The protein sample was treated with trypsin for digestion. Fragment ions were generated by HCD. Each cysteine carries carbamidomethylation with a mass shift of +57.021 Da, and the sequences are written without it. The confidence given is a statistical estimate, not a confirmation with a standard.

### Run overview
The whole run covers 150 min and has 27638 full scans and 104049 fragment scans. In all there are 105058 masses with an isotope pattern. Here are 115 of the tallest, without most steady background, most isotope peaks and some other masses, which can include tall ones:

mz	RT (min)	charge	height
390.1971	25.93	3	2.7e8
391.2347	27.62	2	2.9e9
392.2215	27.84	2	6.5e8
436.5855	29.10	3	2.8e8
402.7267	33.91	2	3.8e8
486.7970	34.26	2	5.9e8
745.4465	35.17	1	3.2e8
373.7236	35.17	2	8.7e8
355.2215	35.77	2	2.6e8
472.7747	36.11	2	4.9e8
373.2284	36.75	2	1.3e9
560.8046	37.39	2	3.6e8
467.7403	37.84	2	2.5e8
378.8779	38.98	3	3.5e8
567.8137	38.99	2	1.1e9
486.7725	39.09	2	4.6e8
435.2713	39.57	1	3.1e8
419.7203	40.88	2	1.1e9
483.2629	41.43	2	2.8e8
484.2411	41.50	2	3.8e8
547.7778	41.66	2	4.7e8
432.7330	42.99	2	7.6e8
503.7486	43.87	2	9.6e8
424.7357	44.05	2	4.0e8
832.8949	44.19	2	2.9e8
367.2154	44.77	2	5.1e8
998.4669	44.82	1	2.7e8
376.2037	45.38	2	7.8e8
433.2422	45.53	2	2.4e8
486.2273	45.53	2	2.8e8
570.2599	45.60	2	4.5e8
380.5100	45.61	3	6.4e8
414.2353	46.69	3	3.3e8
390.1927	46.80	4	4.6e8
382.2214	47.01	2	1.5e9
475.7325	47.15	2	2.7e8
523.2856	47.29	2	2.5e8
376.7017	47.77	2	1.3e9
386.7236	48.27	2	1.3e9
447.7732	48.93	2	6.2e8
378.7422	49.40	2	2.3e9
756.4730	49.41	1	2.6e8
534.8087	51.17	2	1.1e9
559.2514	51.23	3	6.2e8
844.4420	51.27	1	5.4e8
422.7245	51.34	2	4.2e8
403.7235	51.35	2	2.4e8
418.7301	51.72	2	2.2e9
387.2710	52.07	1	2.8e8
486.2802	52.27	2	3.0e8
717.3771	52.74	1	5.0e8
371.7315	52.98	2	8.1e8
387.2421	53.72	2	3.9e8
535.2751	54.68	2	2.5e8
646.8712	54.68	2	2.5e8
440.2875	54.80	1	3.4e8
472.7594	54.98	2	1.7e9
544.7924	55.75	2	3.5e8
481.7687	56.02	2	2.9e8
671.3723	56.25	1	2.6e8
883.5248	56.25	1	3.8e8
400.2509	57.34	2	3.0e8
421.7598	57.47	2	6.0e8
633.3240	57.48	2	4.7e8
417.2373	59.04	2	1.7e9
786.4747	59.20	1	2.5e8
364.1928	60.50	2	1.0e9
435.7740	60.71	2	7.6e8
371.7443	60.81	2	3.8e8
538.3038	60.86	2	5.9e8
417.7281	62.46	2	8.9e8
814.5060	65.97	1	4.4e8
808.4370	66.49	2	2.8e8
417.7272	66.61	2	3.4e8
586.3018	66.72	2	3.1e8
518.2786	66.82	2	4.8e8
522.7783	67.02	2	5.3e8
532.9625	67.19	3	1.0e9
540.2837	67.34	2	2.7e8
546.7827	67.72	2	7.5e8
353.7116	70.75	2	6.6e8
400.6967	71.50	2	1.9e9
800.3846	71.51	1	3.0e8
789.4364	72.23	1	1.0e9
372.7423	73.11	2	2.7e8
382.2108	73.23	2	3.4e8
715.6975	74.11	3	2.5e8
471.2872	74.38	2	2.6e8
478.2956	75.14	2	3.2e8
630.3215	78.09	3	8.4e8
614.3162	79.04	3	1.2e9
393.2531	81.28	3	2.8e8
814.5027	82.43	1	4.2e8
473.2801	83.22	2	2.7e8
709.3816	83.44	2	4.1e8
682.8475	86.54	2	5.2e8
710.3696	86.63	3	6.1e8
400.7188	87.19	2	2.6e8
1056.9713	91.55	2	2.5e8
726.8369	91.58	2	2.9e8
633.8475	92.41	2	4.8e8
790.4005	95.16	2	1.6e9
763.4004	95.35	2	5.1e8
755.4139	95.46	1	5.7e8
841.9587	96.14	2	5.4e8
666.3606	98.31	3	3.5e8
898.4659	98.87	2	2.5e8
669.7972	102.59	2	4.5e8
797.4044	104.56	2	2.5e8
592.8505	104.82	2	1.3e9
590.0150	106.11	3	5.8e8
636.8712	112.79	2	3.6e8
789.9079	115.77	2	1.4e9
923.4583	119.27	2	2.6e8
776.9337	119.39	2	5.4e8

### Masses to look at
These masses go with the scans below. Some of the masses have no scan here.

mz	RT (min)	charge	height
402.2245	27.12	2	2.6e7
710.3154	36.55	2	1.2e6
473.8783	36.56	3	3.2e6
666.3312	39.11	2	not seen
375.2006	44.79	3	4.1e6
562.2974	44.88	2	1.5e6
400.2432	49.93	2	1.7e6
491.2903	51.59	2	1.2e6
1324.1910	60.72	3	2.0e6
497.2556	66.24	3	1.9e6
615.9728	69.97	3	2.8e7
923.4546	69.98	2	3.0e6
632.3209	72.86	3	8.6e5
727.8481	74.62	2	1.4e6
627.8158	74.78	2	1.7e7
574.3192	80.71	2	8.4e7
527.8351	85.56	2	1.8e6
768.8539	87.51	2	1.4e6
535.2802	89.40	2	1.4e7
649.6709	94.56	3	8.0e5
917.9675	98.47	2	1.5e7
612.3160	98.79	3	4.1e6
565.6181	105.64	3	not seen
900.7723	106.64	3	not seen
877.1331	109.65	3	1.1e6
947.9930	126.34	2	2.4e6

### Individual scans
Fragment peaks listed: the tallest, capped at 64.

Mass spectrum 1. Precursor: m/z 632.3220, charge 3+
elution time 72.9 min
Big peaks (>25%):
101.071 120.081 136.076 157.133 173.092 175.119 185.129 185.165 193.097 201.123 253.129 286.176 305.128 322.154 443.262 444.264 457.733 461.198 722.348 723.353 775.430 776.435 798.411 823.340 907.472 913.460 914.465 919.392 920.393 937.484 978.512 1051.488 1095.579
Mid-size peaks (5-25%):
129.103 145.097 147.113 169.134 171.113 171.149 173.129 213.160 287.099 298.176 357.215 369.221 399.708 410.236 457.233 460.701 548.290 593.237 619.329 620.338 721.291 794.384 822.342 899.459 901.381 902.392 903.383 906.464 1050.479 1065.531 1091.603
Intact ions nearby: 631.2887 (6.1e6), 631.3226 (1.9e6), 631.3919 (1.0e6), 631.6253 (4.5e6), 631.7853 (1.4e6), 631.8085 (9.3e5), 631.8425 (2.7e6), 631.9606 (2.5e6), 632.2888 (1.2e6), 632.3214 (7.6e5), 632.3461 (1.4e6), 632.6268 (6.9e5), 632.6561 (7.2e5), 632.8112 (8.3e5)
Match: N[+0.9840]GNLDLATPVTPTSHQTK - medium; NGN[+0.9840]LDLATPVTPTSHQTK - very low
Explained peaks under the best match:
798.411,y7
1095.579,y10
101.071,imm(Q)
899.459,y8
287.099,b3
548.290,y10 2+
147.113,y1
129.103,y1-H2O
399.708,y7 2+

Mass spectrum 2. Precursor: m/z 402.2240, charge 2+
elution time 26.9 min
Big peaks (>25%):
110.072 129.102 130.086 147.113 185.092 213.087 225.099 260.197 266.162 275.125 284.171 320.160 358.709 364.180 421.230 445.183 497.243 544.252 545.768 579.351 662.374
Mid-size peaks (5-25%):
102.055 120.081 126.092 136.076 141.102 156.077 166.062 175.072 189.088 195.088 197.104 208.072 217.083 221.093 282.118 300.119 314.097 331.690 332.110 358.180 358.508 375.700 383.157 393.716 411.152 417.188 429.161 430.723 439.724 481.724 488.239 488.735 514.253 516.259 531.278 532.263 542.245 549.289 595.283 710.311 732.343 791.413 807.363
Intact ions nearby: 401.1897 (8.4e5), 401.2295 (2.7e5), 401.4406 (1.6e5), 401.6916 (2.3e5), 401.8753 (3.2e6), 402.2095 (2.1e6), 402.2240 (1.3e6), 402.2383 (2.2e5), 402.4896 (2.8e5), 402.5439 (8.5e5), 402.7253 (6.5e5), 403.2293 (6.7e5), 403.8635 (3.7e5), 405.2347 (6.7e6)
Match: SHGYVLK - high
Explained peaks:
110.072,imm(H)
129.102,y1-H2O
147.113,y1
130.086,y1-NH3
225.099,b2
579.351,y5
445.183,b4
544.252,b5
358.709,y6 2+
320.160,int(GYV)
260.197,y2
197.104,a2
516.259,a5
282.118,b3
136.076,imm(Y)
417.188,a4
Further peaks fit a co-eluting peptide: IPDSELQHHK, charge 3, m/z 401.88; its peaks: y2 284.171, y3 421.230, b5 542.245, y4 549.289, y5 662.374, y6 791.413

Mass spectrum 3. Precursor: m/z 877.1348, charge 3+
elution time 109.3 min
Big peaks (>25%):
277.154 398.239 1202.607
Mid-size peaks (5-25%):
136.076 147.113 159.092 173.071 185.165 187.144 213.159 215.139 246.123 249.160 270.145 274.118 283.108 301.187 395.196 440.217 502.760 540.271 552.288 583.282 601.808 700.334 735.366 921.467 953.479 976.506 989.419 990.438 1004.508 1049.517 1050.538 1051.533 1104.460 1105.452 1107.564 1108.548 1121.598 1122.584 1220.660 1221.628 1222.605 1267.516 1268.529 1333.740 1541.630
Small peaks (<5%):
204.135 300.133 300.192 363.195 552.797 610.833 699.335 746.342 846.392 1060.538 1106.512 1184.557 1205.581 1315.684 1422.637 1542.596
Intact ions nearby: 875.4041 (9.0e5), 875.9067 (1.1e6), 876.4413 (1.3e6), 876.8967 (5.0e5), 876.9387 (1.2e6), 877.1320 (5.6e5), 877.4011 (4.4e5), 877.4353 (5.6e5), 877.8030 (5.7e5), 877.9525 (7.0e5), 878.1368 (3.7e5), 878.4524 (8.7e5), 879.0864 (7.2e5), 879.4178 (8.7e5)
Match: PGTVGQPQGVTVVILDDNDNVLPPGK - fairly high
Explained peaks:
398.239,y4
301.187,y3
1051.533,y10-H2O isotope
1050.538,y10-H2O
1220.660,b13
540.271,b6
1121.598,b12
1333.740,b14
147.113,y1
1004.508,b11-H2O
921.467,b10
583.282,y11-H2O 2+
300.192,int(VTV)
204.135,y2

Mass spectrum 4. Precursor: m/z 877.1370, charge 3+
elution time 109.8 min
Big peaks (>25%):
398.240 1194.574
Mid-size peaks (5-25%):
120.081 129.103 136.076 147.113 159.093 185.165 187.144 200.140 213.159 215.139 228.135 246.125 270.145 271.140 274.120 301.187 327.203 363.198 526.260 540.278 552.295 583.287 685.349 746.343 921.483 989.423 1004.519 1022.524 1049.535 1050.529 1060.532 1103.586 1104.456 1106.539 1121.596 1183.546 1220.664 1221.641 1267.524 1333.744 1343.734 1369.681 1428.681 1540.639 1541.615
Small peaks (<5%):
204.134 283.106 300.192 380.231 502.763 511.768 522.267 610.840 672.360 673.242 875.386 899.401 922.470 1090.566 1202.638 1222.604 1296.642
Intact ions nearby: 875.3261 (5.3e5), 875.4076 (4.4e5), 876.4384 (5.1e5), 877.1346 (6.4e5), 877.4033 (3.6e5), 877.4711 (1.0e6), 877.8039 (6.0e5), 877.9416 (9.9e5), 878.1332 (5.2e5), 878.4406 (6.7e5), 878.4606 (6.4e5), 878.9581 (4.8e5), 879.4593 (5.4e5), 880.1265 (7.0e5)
Same precursor as scan 3 and at about the same time. The peaks in common include scan 3's b10, b12, b13, b14, y1, y2, y3 and y4.
Match: PGTVGQPQGVTVVILDDNDNVLPPGK - fairly high
Explained peaks:
398.240,y4
301.187,y3
1220.664,b13
185.165,int(VI-CO)
1121.596,b12
213.159,int(VI)
540.278,b6
1333.744,b14
921.483,b10
1050.529,y10-H2O
228.135,a3
327.203,int(NVL)
1004.519,b11-H2O
1022.524,b11
147.113,y1
1103.586,b12-H2O
129.103,y1-H2O
526.260,y10-NH3 2+
522.267,b6-H2O
300.192,int(VTV)
204.134,y2
380.231,y4-H2O
1296.642,y12

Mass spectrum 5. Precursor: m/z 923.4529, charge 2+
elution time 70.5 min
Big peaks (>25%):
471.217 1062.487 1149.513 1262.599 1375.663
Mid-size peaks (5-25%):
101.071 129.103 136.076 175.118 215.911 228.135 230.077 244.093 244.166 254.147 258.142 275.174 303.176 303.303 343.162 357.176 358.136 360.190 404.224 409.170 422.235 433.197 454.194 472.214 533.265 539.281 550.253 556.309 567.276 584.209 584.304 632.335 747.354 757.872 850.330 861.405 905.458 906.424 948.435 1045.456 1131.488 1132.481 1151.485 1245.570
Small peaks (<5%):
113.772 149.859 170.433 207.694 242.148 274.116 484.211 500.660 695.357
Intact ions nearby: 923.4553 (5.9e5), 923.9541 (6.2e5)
Match: LNDQLLSNSNDVETQR - high
Explained peaks:
1149.513,y10
1262.599,y11
471.217,b4
1062.487,y9
1375.663,y12
948.435,y8
533.265,y4
584.304,b5
632.335,y5
358.136,int(NDQ)
404.224,y3
1132.481,y10-NH3
175.118,y1
228.135,b2
567.276,b5-NH3
454.194,b4-NH3
343.162,b3
244.093,int(DQ)
1045.456,y9-NH3
1245.570,y11-NH3
747.354,y6
861.405,y7
357.176,int(DQL)
556.309,a5
101.071,imm(Q)
303.176,y2
230.077,int(ND)
1131.488,y10-H2O
242.148,int(QL)

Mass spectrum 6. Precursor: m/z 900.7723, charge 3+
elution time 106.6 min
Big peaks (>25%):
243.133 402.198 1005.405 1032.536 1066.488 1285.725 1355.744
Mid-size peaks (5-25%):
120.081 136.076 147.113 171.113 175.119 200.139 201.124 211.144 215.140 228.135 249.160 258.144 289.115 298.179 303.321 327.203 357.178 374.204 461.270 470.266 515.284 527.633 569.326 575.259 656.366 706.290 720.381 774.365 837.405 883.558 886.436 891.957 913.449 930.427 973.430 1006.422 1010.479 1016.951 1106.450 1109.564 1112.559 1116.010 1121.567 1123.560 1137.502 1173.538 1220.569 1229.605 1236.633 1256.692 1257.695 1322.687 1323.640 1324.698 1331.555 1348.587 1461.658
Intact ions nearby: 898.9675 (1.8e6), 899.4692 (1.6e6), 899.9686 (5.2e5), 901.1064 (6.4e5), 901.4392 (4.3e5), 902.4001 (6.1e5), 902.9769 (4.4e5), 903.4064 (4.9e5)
Match: LELNVVSSPYHLEITPSDMGNNDR - high
Explained peaks:
1005.405,y9
243.133,b2
1066.488,y19 2+
1106.450,y10
215.140,a2
175.119,y1
1348.587,y12
136.076,imm(Y)
470.266,b4
706.290,y6
1116.010,y20 2+
1229.605,y22 2+
1016.951,y18 2+
1220.569,y22-H2O 2+
1461.658,y13
973.430,y17 2+
357.178,int(ELN)
569.326,b5
327.203,int(LNV)
1331.555,y12-NH3
575.259,y5

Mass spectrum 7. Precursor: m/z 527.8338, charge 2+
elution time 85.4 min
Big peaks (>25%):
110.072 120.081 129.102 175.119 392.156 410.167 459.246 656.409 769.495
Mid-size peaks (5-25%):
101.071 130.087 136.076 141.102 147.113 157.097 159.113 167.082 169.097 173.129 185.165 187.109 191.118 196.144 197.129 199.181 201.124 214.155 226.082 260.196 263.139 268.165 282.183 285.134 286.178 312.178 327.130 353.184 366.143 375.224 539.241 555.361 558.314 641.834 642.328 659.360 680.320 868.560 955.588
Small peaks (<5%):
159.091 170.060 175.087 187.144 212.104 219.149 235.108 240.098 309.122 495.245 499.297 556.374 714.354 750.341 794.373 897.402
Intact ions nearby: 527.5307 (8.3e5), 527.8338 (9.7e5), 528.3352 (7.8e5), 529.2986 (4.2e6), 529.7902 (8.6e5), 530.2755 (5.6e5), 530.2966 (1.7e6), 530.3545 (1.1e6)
Match: VSVITGPLIR - high
Explained peaks:
656.409,y6
769.495,y7
175.119,y1
268.165,b3-H2O
555.361,y5
159.113,a2
187.109,b2
955.588,y9
868.560,y8
169.097,b2-H2O
286.178,b3

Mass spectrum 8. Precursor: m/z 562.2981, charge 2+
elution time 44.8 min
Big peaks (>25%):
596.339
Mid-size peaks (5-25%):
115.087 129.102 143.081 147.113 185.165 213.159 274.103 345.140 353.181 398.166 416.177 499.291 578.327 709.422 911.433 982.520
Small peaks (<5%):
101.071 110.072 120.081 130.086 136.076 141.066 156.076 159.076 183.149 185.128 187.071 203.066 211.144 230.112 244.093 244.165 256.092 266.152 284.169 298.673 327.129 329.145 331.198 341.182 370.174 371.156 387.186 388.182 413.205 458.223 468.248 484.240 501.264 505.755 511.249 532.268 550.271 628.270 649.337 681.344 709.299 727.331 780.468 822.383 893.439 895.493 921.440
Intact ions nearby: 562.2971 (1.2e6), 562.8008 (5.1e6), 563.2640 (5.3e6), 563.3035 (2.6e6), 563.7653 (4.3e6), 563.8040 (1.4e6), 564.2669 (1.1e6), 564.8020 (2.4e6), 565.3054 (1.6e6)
Match: LVDFVHEHK - high
Explained peaks:
185.165,a2
911.433,y7
147.113,y1
213.159,b2
129.102,y1-H2O
110.072,imm(H)
130.086,y1-NH3
550.271,y4
649.337,y5
505.755,y8 2+
284.169,y2
120.081,imm(F)

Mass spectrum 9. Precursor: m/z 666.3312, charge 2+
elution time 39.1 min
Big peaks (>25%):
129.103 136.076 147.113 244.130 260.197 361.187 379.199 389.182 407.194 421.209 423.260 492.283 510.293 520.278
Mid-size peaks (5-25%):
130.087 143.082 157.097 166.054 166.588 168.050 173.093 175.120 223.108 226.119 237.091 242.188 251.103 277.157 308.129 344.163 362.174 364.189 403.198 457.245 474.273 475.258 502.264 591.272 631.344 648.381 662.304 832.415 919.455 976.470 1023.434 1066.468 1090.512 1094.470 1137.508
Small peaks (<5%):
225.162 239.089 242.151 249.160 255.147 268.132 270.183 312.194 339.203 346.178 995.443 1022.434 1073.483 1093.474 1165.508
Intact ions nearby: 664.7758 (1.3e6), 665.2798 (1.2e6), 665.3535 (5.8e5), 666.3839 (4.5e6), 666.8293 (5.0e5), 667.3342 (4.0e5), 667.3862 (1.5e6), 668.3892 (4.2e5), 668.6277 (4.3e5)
Match: AAVNGSGIACQQR - fairly high
Explained peaks:
662.304,y5
976.470,y9
1090.512,y10
832.415,y7
591.272,y4
919.455,y8
175.120,y1
143.082,b2
1073.483,y10-NH3
242.151,b3

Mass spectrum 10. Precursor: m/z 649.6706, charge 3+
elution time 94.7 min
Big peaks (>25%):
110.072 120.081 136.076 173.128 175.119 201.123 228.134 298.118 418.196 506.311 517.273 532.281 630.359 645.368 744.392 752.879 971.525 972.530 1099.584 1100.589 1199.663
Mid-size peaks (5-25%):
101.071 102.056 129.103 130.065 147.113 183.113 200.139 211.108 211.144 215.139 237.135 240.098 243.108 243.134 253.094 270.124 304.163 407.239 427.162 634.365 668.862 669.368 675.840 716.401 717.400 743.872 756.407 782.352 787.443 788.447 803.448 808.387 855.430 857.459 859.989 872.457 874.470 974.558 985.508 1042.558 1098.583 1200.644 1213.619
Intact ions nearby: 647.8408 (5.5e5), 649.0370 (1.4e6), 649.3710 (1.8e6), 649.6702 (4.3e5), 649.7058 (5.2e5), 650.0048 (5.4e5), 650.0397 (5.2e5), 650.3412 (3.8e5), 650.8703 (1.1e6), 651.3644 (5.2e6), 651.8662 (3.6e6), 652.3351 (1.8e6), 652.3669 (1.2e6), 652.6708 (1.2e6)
Match: SIIEPGHDLQTSYAFIR - high
Explained peaks:
173.128,a2
752.879,y13 2+
201.123,b2
136.076,imm(Y)
175.119,y1
110.072,imm(H)
506.311,y4
120.081,imm(F)
669.368,y5
857.459,y7
183.113,b2-H2O
102.056,imm(E)
985.508,y8
1213.619,y10
743.872,y13-H2O 2+
675.840,y11 2+
808.387,y14-H2O 2+
756.407,y6
101.071,imm(Q)
1098.583,y9

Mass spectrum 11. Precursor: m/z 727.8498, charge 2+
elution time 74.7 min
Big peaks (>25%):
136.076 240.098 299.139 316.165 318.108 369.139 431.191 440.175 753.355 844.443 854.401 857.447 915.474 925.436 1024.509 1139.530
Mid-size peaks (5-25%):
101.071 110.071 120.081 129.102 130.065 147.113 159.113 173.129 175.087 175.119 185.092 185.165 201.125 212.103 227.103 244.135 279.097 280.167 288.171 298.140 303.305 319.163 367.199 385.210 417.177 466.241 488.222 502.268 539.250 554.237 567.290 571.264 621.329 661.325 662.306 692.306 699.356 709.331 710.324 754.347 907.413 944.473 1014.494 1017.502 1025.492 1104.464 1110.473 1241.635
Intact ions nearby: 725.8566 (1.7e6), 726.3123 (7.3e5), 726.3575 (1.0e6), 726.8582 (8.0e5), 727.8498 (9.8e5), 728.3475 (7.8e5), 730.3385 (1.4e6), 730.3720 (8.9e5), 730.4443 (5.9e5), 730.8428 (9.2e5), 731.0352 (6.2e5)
Match: not identified

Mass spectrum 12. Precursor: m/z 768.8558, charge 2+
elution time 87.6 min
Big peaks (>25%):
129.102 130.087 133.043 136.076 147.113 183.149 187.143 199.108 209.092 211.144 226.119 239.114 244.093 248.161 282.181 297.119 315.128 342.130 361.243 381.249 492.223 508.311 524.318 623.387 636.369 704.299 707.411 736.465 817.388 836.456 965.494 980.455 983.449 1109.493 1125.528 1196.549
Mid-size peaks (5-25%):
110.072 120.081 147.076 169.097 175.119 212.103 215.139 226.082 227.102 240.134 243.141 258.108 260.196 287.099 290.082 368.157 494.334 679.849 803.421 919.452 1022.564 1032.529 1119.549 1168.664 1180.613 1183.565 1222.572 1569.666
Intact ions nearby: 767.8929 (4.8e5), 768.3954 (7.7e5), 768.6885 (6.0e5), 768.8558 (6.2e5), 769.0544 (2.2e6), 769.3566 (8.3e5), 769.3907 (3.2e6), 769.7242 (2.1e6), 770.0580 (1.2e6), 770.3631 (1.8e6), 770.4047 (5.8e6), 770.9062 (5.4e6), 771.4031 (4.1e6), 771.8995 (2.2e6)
Match: ENAIEYLPDGEMR - high
Explained peaks:
704.299,y6
1109.493,y9
980.455,y8
315.128,b3
244.093,b2
492.223,y4
817.388,y7
136.076,imm(Y)
297.119,b3-H2O
1222.572,y10
175.119,y1
226.082,b2-H2O

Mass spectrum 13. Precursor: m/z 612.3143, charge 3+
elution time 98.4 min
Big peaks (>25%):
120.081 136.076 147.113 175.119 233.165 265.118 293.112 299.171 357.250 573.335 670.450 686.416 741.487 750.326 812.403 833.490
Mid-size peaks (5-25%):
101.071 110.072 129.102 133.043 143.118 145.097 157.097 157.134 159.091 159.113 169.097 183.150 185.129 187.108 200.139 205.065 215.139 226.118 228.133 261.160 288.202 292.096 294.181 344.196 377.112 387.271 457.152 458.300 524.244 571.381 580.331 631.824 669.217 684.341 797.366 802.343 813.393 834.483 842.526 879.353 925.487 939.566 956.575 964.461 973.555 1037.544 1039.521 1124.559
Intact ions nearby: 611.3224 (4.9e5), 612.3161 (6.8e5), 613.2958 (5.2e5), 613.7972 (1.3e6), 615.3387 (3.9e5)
Match: YETDCPLNTAVITPLK - high
Explained peaks:
136.076,imm(Y)
357.250,y3
265.118,a2
670.450,y6
147.113,y1
293.112,b2
741.487,y7
571.381,y5
458.300,y4
129.102,y1-H2O
956.575,y9
669.217,b5
842.526,y8
133.043,imm(C(cam))
879.353,b7
377.112,int(TDC)

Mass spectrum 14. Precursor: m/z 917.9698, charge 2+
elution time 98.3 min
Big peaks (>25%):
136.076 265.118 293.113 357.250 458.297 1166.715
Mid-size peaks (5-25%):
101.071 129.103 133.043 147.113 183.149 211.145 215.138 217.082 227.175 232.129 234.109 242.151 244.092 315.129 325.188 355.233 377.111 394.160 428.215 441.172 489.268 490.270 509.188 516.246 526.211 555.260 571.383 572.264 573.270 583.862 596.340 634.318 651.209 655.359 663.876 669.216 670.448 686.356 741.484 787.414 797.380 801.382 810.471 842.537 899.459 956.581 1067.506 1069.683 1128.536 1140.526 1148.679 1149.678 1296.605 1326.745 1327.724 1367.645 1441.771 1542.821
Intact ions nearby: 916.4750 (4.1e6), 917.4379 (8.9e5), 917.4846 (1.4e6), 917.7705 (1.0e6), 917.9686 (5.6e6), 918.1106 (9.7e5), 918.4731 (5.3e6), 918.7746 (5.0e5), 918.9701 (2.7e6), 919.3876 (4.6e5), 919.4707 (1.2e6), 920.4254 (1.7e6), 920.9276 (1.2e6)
The same neutral mass as scan 13, in a different charge state and at about the same time. Shared peaks include scan 13's y1, y3, y4, y5, y6, y7, y8 and y9.
Match: YETDCPLNTAVITPLK - high
Explained peaks:
1166.715,y11
357.250,y3
293.113,b2
265.118,a2
458.297,y4
136.076,imm(Y)
956.581,y9
1326.745,y12
133.043,imm(C(cam))
571.383,y5
842.537,y8
147.113,y1
663.876,y12 2+
1542.821,y14
377.111,int(TDC)
1441.771,y13
741.484,y7
509.188,b4
596.340,int(PLNTAV)
583.862,y11 2+
129.103,y1-H2O
394.160,b3
670.448,y6
215.138,int(IT)
211.145,int(PL)
183.149,int(PL-CO)
217.082,int(TD)
325.188,int(PLN)
669.216,b5
1149.678,y11-NH3
651.209,b5-H2O
655.359,y12-NH3 2+

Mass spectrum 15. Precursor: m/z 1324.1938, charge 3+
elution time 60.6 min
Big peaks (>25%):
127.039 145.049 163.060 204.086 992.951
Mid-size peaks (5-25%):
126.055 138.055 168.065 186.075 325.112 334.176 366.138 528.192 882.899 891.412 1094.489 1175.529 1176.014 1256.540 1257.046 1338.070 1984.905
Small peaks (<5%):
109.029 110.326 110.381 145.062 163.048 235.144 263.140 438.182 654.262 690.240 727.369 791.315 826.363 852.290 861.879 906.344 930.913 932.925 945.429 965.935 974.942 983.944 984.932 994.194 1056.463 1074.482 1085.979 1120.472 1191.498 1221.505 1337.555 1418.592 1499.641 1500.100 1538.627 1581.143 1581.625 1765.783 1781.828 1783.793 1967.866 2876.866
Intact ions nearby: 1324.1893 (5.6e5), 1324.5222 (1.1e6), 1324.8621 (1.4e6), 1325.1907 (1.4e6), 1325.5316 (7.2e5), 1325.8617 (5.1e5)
Match: VYAIN[+2188.7398]TTLDHSECMK - fairly high
Explained peaks:
992.951,Y1 2+
204.086,oxonium HexNAc
138.055,oxonium HexNAc fragment
168.065,oxonium HexNAc-2H2O
1984.905,Y1
1094.489,Y2 2+
366.138,oxonium HexHexNAc
891.412,Y0 2+
1257.046,Y4 2+ isotope
1175.529,Y3 2+
186.075,oxonium HexNAc-H2O
528.192,oxonium Hex2HexNAc
1256.540,Y4 2+
334.176,b3
1781.828,Y0
791.315,y6
1337.555,Y5 2+
906.344,y7
1221.505,y10
1120.472,y9
263.140,b2
235.144,a2
438.182,y3
654.262,y5

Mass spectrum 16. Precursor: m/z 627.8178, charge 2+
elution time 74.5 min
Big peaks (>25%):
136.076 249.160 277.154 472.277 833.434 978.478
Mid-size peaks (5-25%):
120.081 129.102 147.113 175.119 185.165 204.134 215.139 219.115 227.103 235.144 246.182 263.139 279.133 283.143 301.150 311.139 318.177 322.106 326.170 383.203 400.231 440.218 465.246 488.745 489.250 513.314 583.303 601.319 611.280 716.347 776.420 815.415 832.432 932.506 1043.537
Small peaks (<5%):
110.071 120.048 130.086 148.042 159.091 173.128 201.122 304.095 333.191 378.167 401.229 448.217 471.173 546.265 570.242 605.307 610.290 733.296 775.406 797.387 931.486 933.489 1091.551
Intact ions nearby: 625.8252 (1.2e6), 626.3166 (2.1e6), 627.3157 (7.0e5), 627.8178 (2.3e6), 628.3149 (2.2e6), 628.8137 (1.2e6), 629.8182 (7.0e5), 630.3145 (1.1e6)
Match: YLYVDEPEVK - high
Explained peaks:
136.076,imm(Y)
249.160,a2
978.478,y8
277.154,b2
472.277,y4
716.347,y6
815.415,y7
235.144,int(YV-CO)
583.303,y5-H2O
601.319,y5
147.113,y1
246.182,y2
129.102,y1-H2O
326.170,int(PEV)
227.103,int(EP)
263.139,int(YV)
440.218,b3
130.086,y1-NH3
471.173,int(DEPE)
378.167,int(YVD)

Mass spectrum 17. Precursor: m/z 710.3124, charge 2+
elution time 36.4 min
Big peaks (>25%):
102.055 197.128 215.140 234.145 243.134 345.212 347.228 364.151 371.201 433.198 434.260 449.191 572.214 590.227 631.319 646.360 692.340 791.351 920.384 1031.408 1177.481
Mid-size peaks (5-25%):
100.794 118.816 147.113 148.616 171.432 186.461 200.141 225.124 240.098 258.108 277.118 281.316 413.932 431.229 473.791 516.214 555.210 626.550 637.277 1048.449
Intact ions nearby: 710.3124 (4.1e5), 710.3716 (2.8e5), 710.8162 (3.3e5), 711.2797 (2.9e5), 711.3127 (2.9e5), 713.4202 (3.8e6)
Match: ELEQECPYHSK - high
Explained peaks:
215.140,a2
234.145,y2
631.319,y5
920.384,y7
1031.408,b8-H2O
371.201,y3
791.351,y6
1177.481,y9
102.055,a1
243.134,b2
516.214,y8-NH3 2+
225.124,b2-H2O
147.113,y1
240.098,int(EQ-H2O)
1048.449,y8
637.277,y10-NH3 2+
258.108,int(EQ)

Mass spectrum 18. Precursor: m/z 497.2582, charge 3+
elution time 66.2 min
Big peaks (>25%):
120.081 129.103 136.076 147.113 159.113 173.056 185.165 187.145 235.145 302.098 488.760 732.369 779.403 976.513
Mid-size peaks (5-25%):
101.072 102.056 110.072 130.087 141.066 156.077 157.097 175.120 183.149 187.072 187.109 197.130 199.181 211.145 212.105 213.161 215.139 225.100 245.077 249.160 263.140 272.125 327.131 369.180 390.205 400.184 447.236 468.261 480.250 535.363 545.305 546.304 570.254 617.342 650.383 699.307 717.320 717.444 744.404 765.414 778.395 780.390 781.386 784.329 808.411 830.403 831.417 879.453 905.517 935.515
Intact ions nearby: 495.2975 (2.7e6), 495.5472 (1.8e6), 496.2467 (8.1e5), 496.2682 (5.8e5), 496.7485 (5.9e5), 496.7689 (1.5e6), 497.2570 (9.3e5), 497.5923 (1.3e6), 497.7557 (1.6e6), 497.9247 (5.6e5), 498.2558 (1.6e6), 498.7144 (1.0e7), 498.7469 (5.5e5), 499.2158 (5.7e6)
Match: VGDEIPNDDKFIK - high
Explained peaks:
976.513,y8
302.098,int(GDE)
488.760,y8 2+
129.103,a2
147.113,y1
120.081,imm(F)
157.097,b2
130.087,y1-NH3
102.056,imm(E)
879.453,y7
480.250,y8-NH3 2+
570.254,int(PNDDK)
717.320,int(PNDDKF)
327.131,int(PND)
650.383,y5
272.125,b3
765.414,y6
535.363,y4
545.305,y9 2+

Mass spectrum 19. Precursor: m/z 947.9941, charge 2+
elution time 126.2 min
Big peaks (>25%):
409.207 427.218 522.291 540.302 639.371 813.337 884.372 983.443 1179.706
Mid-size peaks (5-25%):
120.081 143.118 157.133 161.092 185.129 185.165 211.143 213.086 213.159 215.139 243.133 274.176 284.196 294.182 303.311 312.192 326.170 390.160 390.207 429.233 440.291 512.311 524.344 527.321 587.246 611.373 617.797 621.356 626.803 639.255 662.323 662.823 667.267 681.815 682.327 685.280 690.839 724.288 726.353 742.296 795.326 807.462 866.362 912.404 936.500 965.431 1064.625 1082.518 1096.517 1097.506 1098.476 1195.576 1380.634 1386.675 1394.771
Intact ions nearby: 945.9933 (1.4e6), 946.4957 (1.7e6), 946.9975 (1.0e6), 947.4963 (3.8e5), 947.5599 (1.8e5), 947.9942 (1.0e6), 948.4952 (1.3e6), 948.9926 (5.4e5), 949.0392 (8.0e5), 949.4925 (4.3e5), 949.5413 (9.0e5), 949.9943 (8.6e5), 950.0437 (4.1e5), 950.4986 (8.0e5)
Match: DPITIVPAEDGSGAGAAVIAA - high
Explained peaks:
639.371,b6
522.291,b5-H2O
409.207,b4-H2O
540.302,b5
427.218,b4
326.170,b3
621.356,b6-H2O
294.182,int(PIT-H2O)
274.176,y3
611.373,a6
312.192,int(PIT)
1195.576,b12
161.092,y2
936.500,b9
524.344,int(PITIV)
284.196,int(AVI)
213.086,b2
807.462,b8

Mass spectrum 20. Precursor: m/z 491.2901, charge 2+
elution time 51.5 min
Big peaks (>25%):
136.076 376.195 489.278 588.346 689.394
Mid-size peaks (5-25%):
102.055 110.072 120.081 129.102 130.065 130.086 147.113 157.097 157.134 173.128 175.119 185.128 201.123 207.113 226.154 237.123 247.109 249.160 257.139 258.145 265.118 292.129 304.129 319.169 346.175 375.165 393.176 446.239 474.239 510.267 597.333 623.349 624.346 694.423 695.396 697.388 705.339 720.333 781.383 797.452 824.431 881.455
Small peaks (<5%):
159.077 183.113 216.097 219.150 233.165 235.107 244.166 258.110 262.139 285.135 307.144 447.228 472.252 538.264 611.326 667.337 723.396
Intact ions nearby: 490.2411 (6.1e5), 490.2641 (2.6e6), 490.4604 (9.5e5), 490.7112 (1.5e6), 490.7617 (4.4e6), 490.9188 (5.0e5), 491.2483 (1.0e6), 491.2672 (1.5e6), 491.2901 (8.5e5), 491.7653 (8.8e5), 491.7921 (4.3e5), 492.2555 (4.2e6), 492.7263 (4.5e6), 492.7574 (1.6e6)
Match: ALSLAHELK - fairly high
Explained peaks:
157.134,a2
129.102,y1-H2O
110.072,imm(H)
797.452,y7
147.113,y1
102.055,imm(E)
185.128,b2
597.333,y5
130.086,y1-NH3
244.166,a3

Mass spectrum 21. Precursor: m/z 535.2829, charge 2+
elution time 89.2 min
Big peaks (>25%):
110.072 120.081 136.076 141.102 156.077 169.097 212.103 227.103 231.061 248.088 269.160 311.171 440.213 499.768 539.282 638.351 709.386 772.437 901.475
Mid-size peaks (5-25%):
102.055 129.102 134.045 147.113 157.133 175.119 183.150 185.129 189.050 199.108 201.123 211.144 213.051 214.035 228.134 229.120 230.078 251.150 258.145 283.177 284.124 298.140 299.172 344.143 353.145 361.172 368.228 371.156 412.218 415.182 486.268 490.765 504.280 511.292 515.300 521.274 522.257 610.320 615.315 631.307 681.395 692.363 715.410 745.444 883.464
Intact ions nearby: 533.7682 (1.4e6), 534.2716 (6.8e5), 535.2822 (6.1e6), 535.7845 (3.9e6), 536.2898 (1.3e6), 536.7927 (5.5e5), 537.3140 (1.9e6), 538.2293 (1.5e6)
Match: APEGSIFVLH - fairly high
Explained peaks:
156.077,y1
499.768,y9 2+
141.102,a2
269.160,y2
169.097,b2
772.437,y7
110.072,imm(H)
901.475,y8
120.081,imm(F)
515.300,y4
368.228,y3
284.124,int(PEG)
883.464,y8-H2O
102.055,imm(E)
490.765,y9-H2O 2+
371.156,int(PEGS)
298.140,b3
251.150,y2-H2O
631.307,int(PEGSIF)
715.410,y6
258.145,int(GSI)

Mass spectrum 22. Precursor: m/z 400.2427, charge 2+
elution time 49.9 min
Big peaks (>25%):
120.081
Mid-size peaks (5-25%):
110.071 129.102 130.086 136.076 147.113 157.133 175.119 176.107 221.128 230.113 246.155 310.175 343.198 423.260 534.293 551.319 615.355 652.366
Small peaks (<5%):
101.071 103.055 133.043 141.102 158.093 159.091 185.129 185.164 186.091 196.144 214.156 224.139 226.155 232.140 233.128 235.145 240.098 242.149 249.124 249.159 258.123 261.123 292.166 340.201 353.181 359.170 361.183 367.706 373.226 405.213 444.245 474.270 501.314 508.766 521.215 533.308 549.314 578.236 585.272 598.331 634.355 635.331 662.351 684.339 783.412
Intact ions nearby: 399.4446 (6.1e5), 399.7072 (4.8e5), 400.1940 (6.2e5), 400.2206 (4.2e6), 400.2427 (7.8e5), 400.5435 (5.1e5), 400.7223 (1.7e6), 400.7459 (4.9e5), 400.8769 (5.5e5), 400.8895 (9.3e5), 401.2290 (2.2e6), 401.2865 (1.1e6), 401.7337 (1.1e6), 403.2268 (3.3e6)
Match: ALNNLVR - very low
Explained peaks:
615.355,y5
157.133,a2
175.119,y1
185.129,b2
501.314,y4
158.093,y1-NH3
598.331,y5-NH3

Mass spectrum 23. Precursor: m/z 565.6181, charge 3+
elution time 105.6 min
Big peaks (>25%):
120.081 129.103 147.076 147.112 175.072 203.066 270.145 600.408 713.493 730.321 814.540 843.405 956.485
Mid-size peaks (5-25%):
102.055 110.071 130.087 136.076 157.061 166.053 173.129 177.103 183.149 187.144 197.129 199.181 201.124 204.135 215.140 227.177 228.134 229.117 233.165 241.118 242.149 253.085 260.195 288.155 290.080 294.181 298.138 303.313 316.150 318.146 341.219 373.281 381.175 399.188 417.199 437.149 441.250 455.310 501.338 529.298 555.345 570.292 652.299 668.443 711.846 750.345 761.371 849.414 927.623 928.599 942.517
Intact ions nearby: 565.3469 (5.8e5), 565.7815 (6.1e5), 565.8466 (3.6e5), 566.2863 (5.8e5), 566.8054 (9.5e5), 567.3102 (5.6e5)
Match: unidentified
Some peaks fit a peptide that may have been co-isolated: SDLTLVQILK, charge 2, m/z 565.34; its peaks: y1 147.112, b2 203.066, y2 260.195, b3 316.150, y3 373.281, b4 417.199, y4 501.338, y5 600.408, y6 713.493, y7 814.540, y8 927.623

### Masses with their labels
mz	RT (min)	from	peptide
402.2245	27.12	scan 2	SHGYVLK
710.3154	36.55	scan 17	ELEQECPYHSK
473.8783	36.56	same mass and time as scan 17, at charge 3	ELEQECPYHSK
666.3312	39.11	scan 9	AAVNGSGIACQQR
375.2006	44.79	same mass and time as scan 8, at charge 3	LVDFVHEHK
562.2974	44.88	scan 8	LVDFVHEHK
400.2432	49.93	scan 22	ALNNLVR (only a guess)
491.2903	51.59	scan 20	ALSLAHELK
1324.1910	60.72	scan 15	VYAIN[+2188.7398]TTLDHSECMK
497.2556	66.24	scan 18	VGDEIPNDDKFIK
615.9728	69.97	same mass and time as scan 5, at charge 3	LNDQLLSNSNDVETQR
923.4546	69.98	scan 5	LNDQLLSNSNDVETQR
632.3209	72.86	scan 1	N[+0.9840]GNLDLATPVTPTSHQTK (site uncertain)
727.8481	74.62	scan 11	unlabelled
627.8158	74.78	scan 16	YLYVDEPEVK
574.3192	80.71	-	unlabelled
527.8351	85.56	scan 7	VSVITGPLIR
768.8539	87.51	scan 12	ENAIEYLPDGEMR
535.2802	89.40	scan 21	APEGSIFVLH
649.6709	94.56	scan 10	SIIEPGHDLQTSYAFIR
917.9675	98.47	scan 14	YETDCPLNTAVITPLK
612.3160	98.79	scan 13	YETDCPLNTAVITPLK
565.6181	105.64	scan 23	unlabelled
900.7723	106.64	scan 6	LELNVVSSPYHLEITPSDMGNNDR
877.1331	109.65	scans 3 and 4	PGTVGQPQGVTVVILDDNDNVLPPGK
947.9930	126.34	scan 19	DPITIVPAEDGSGAGAAVIAA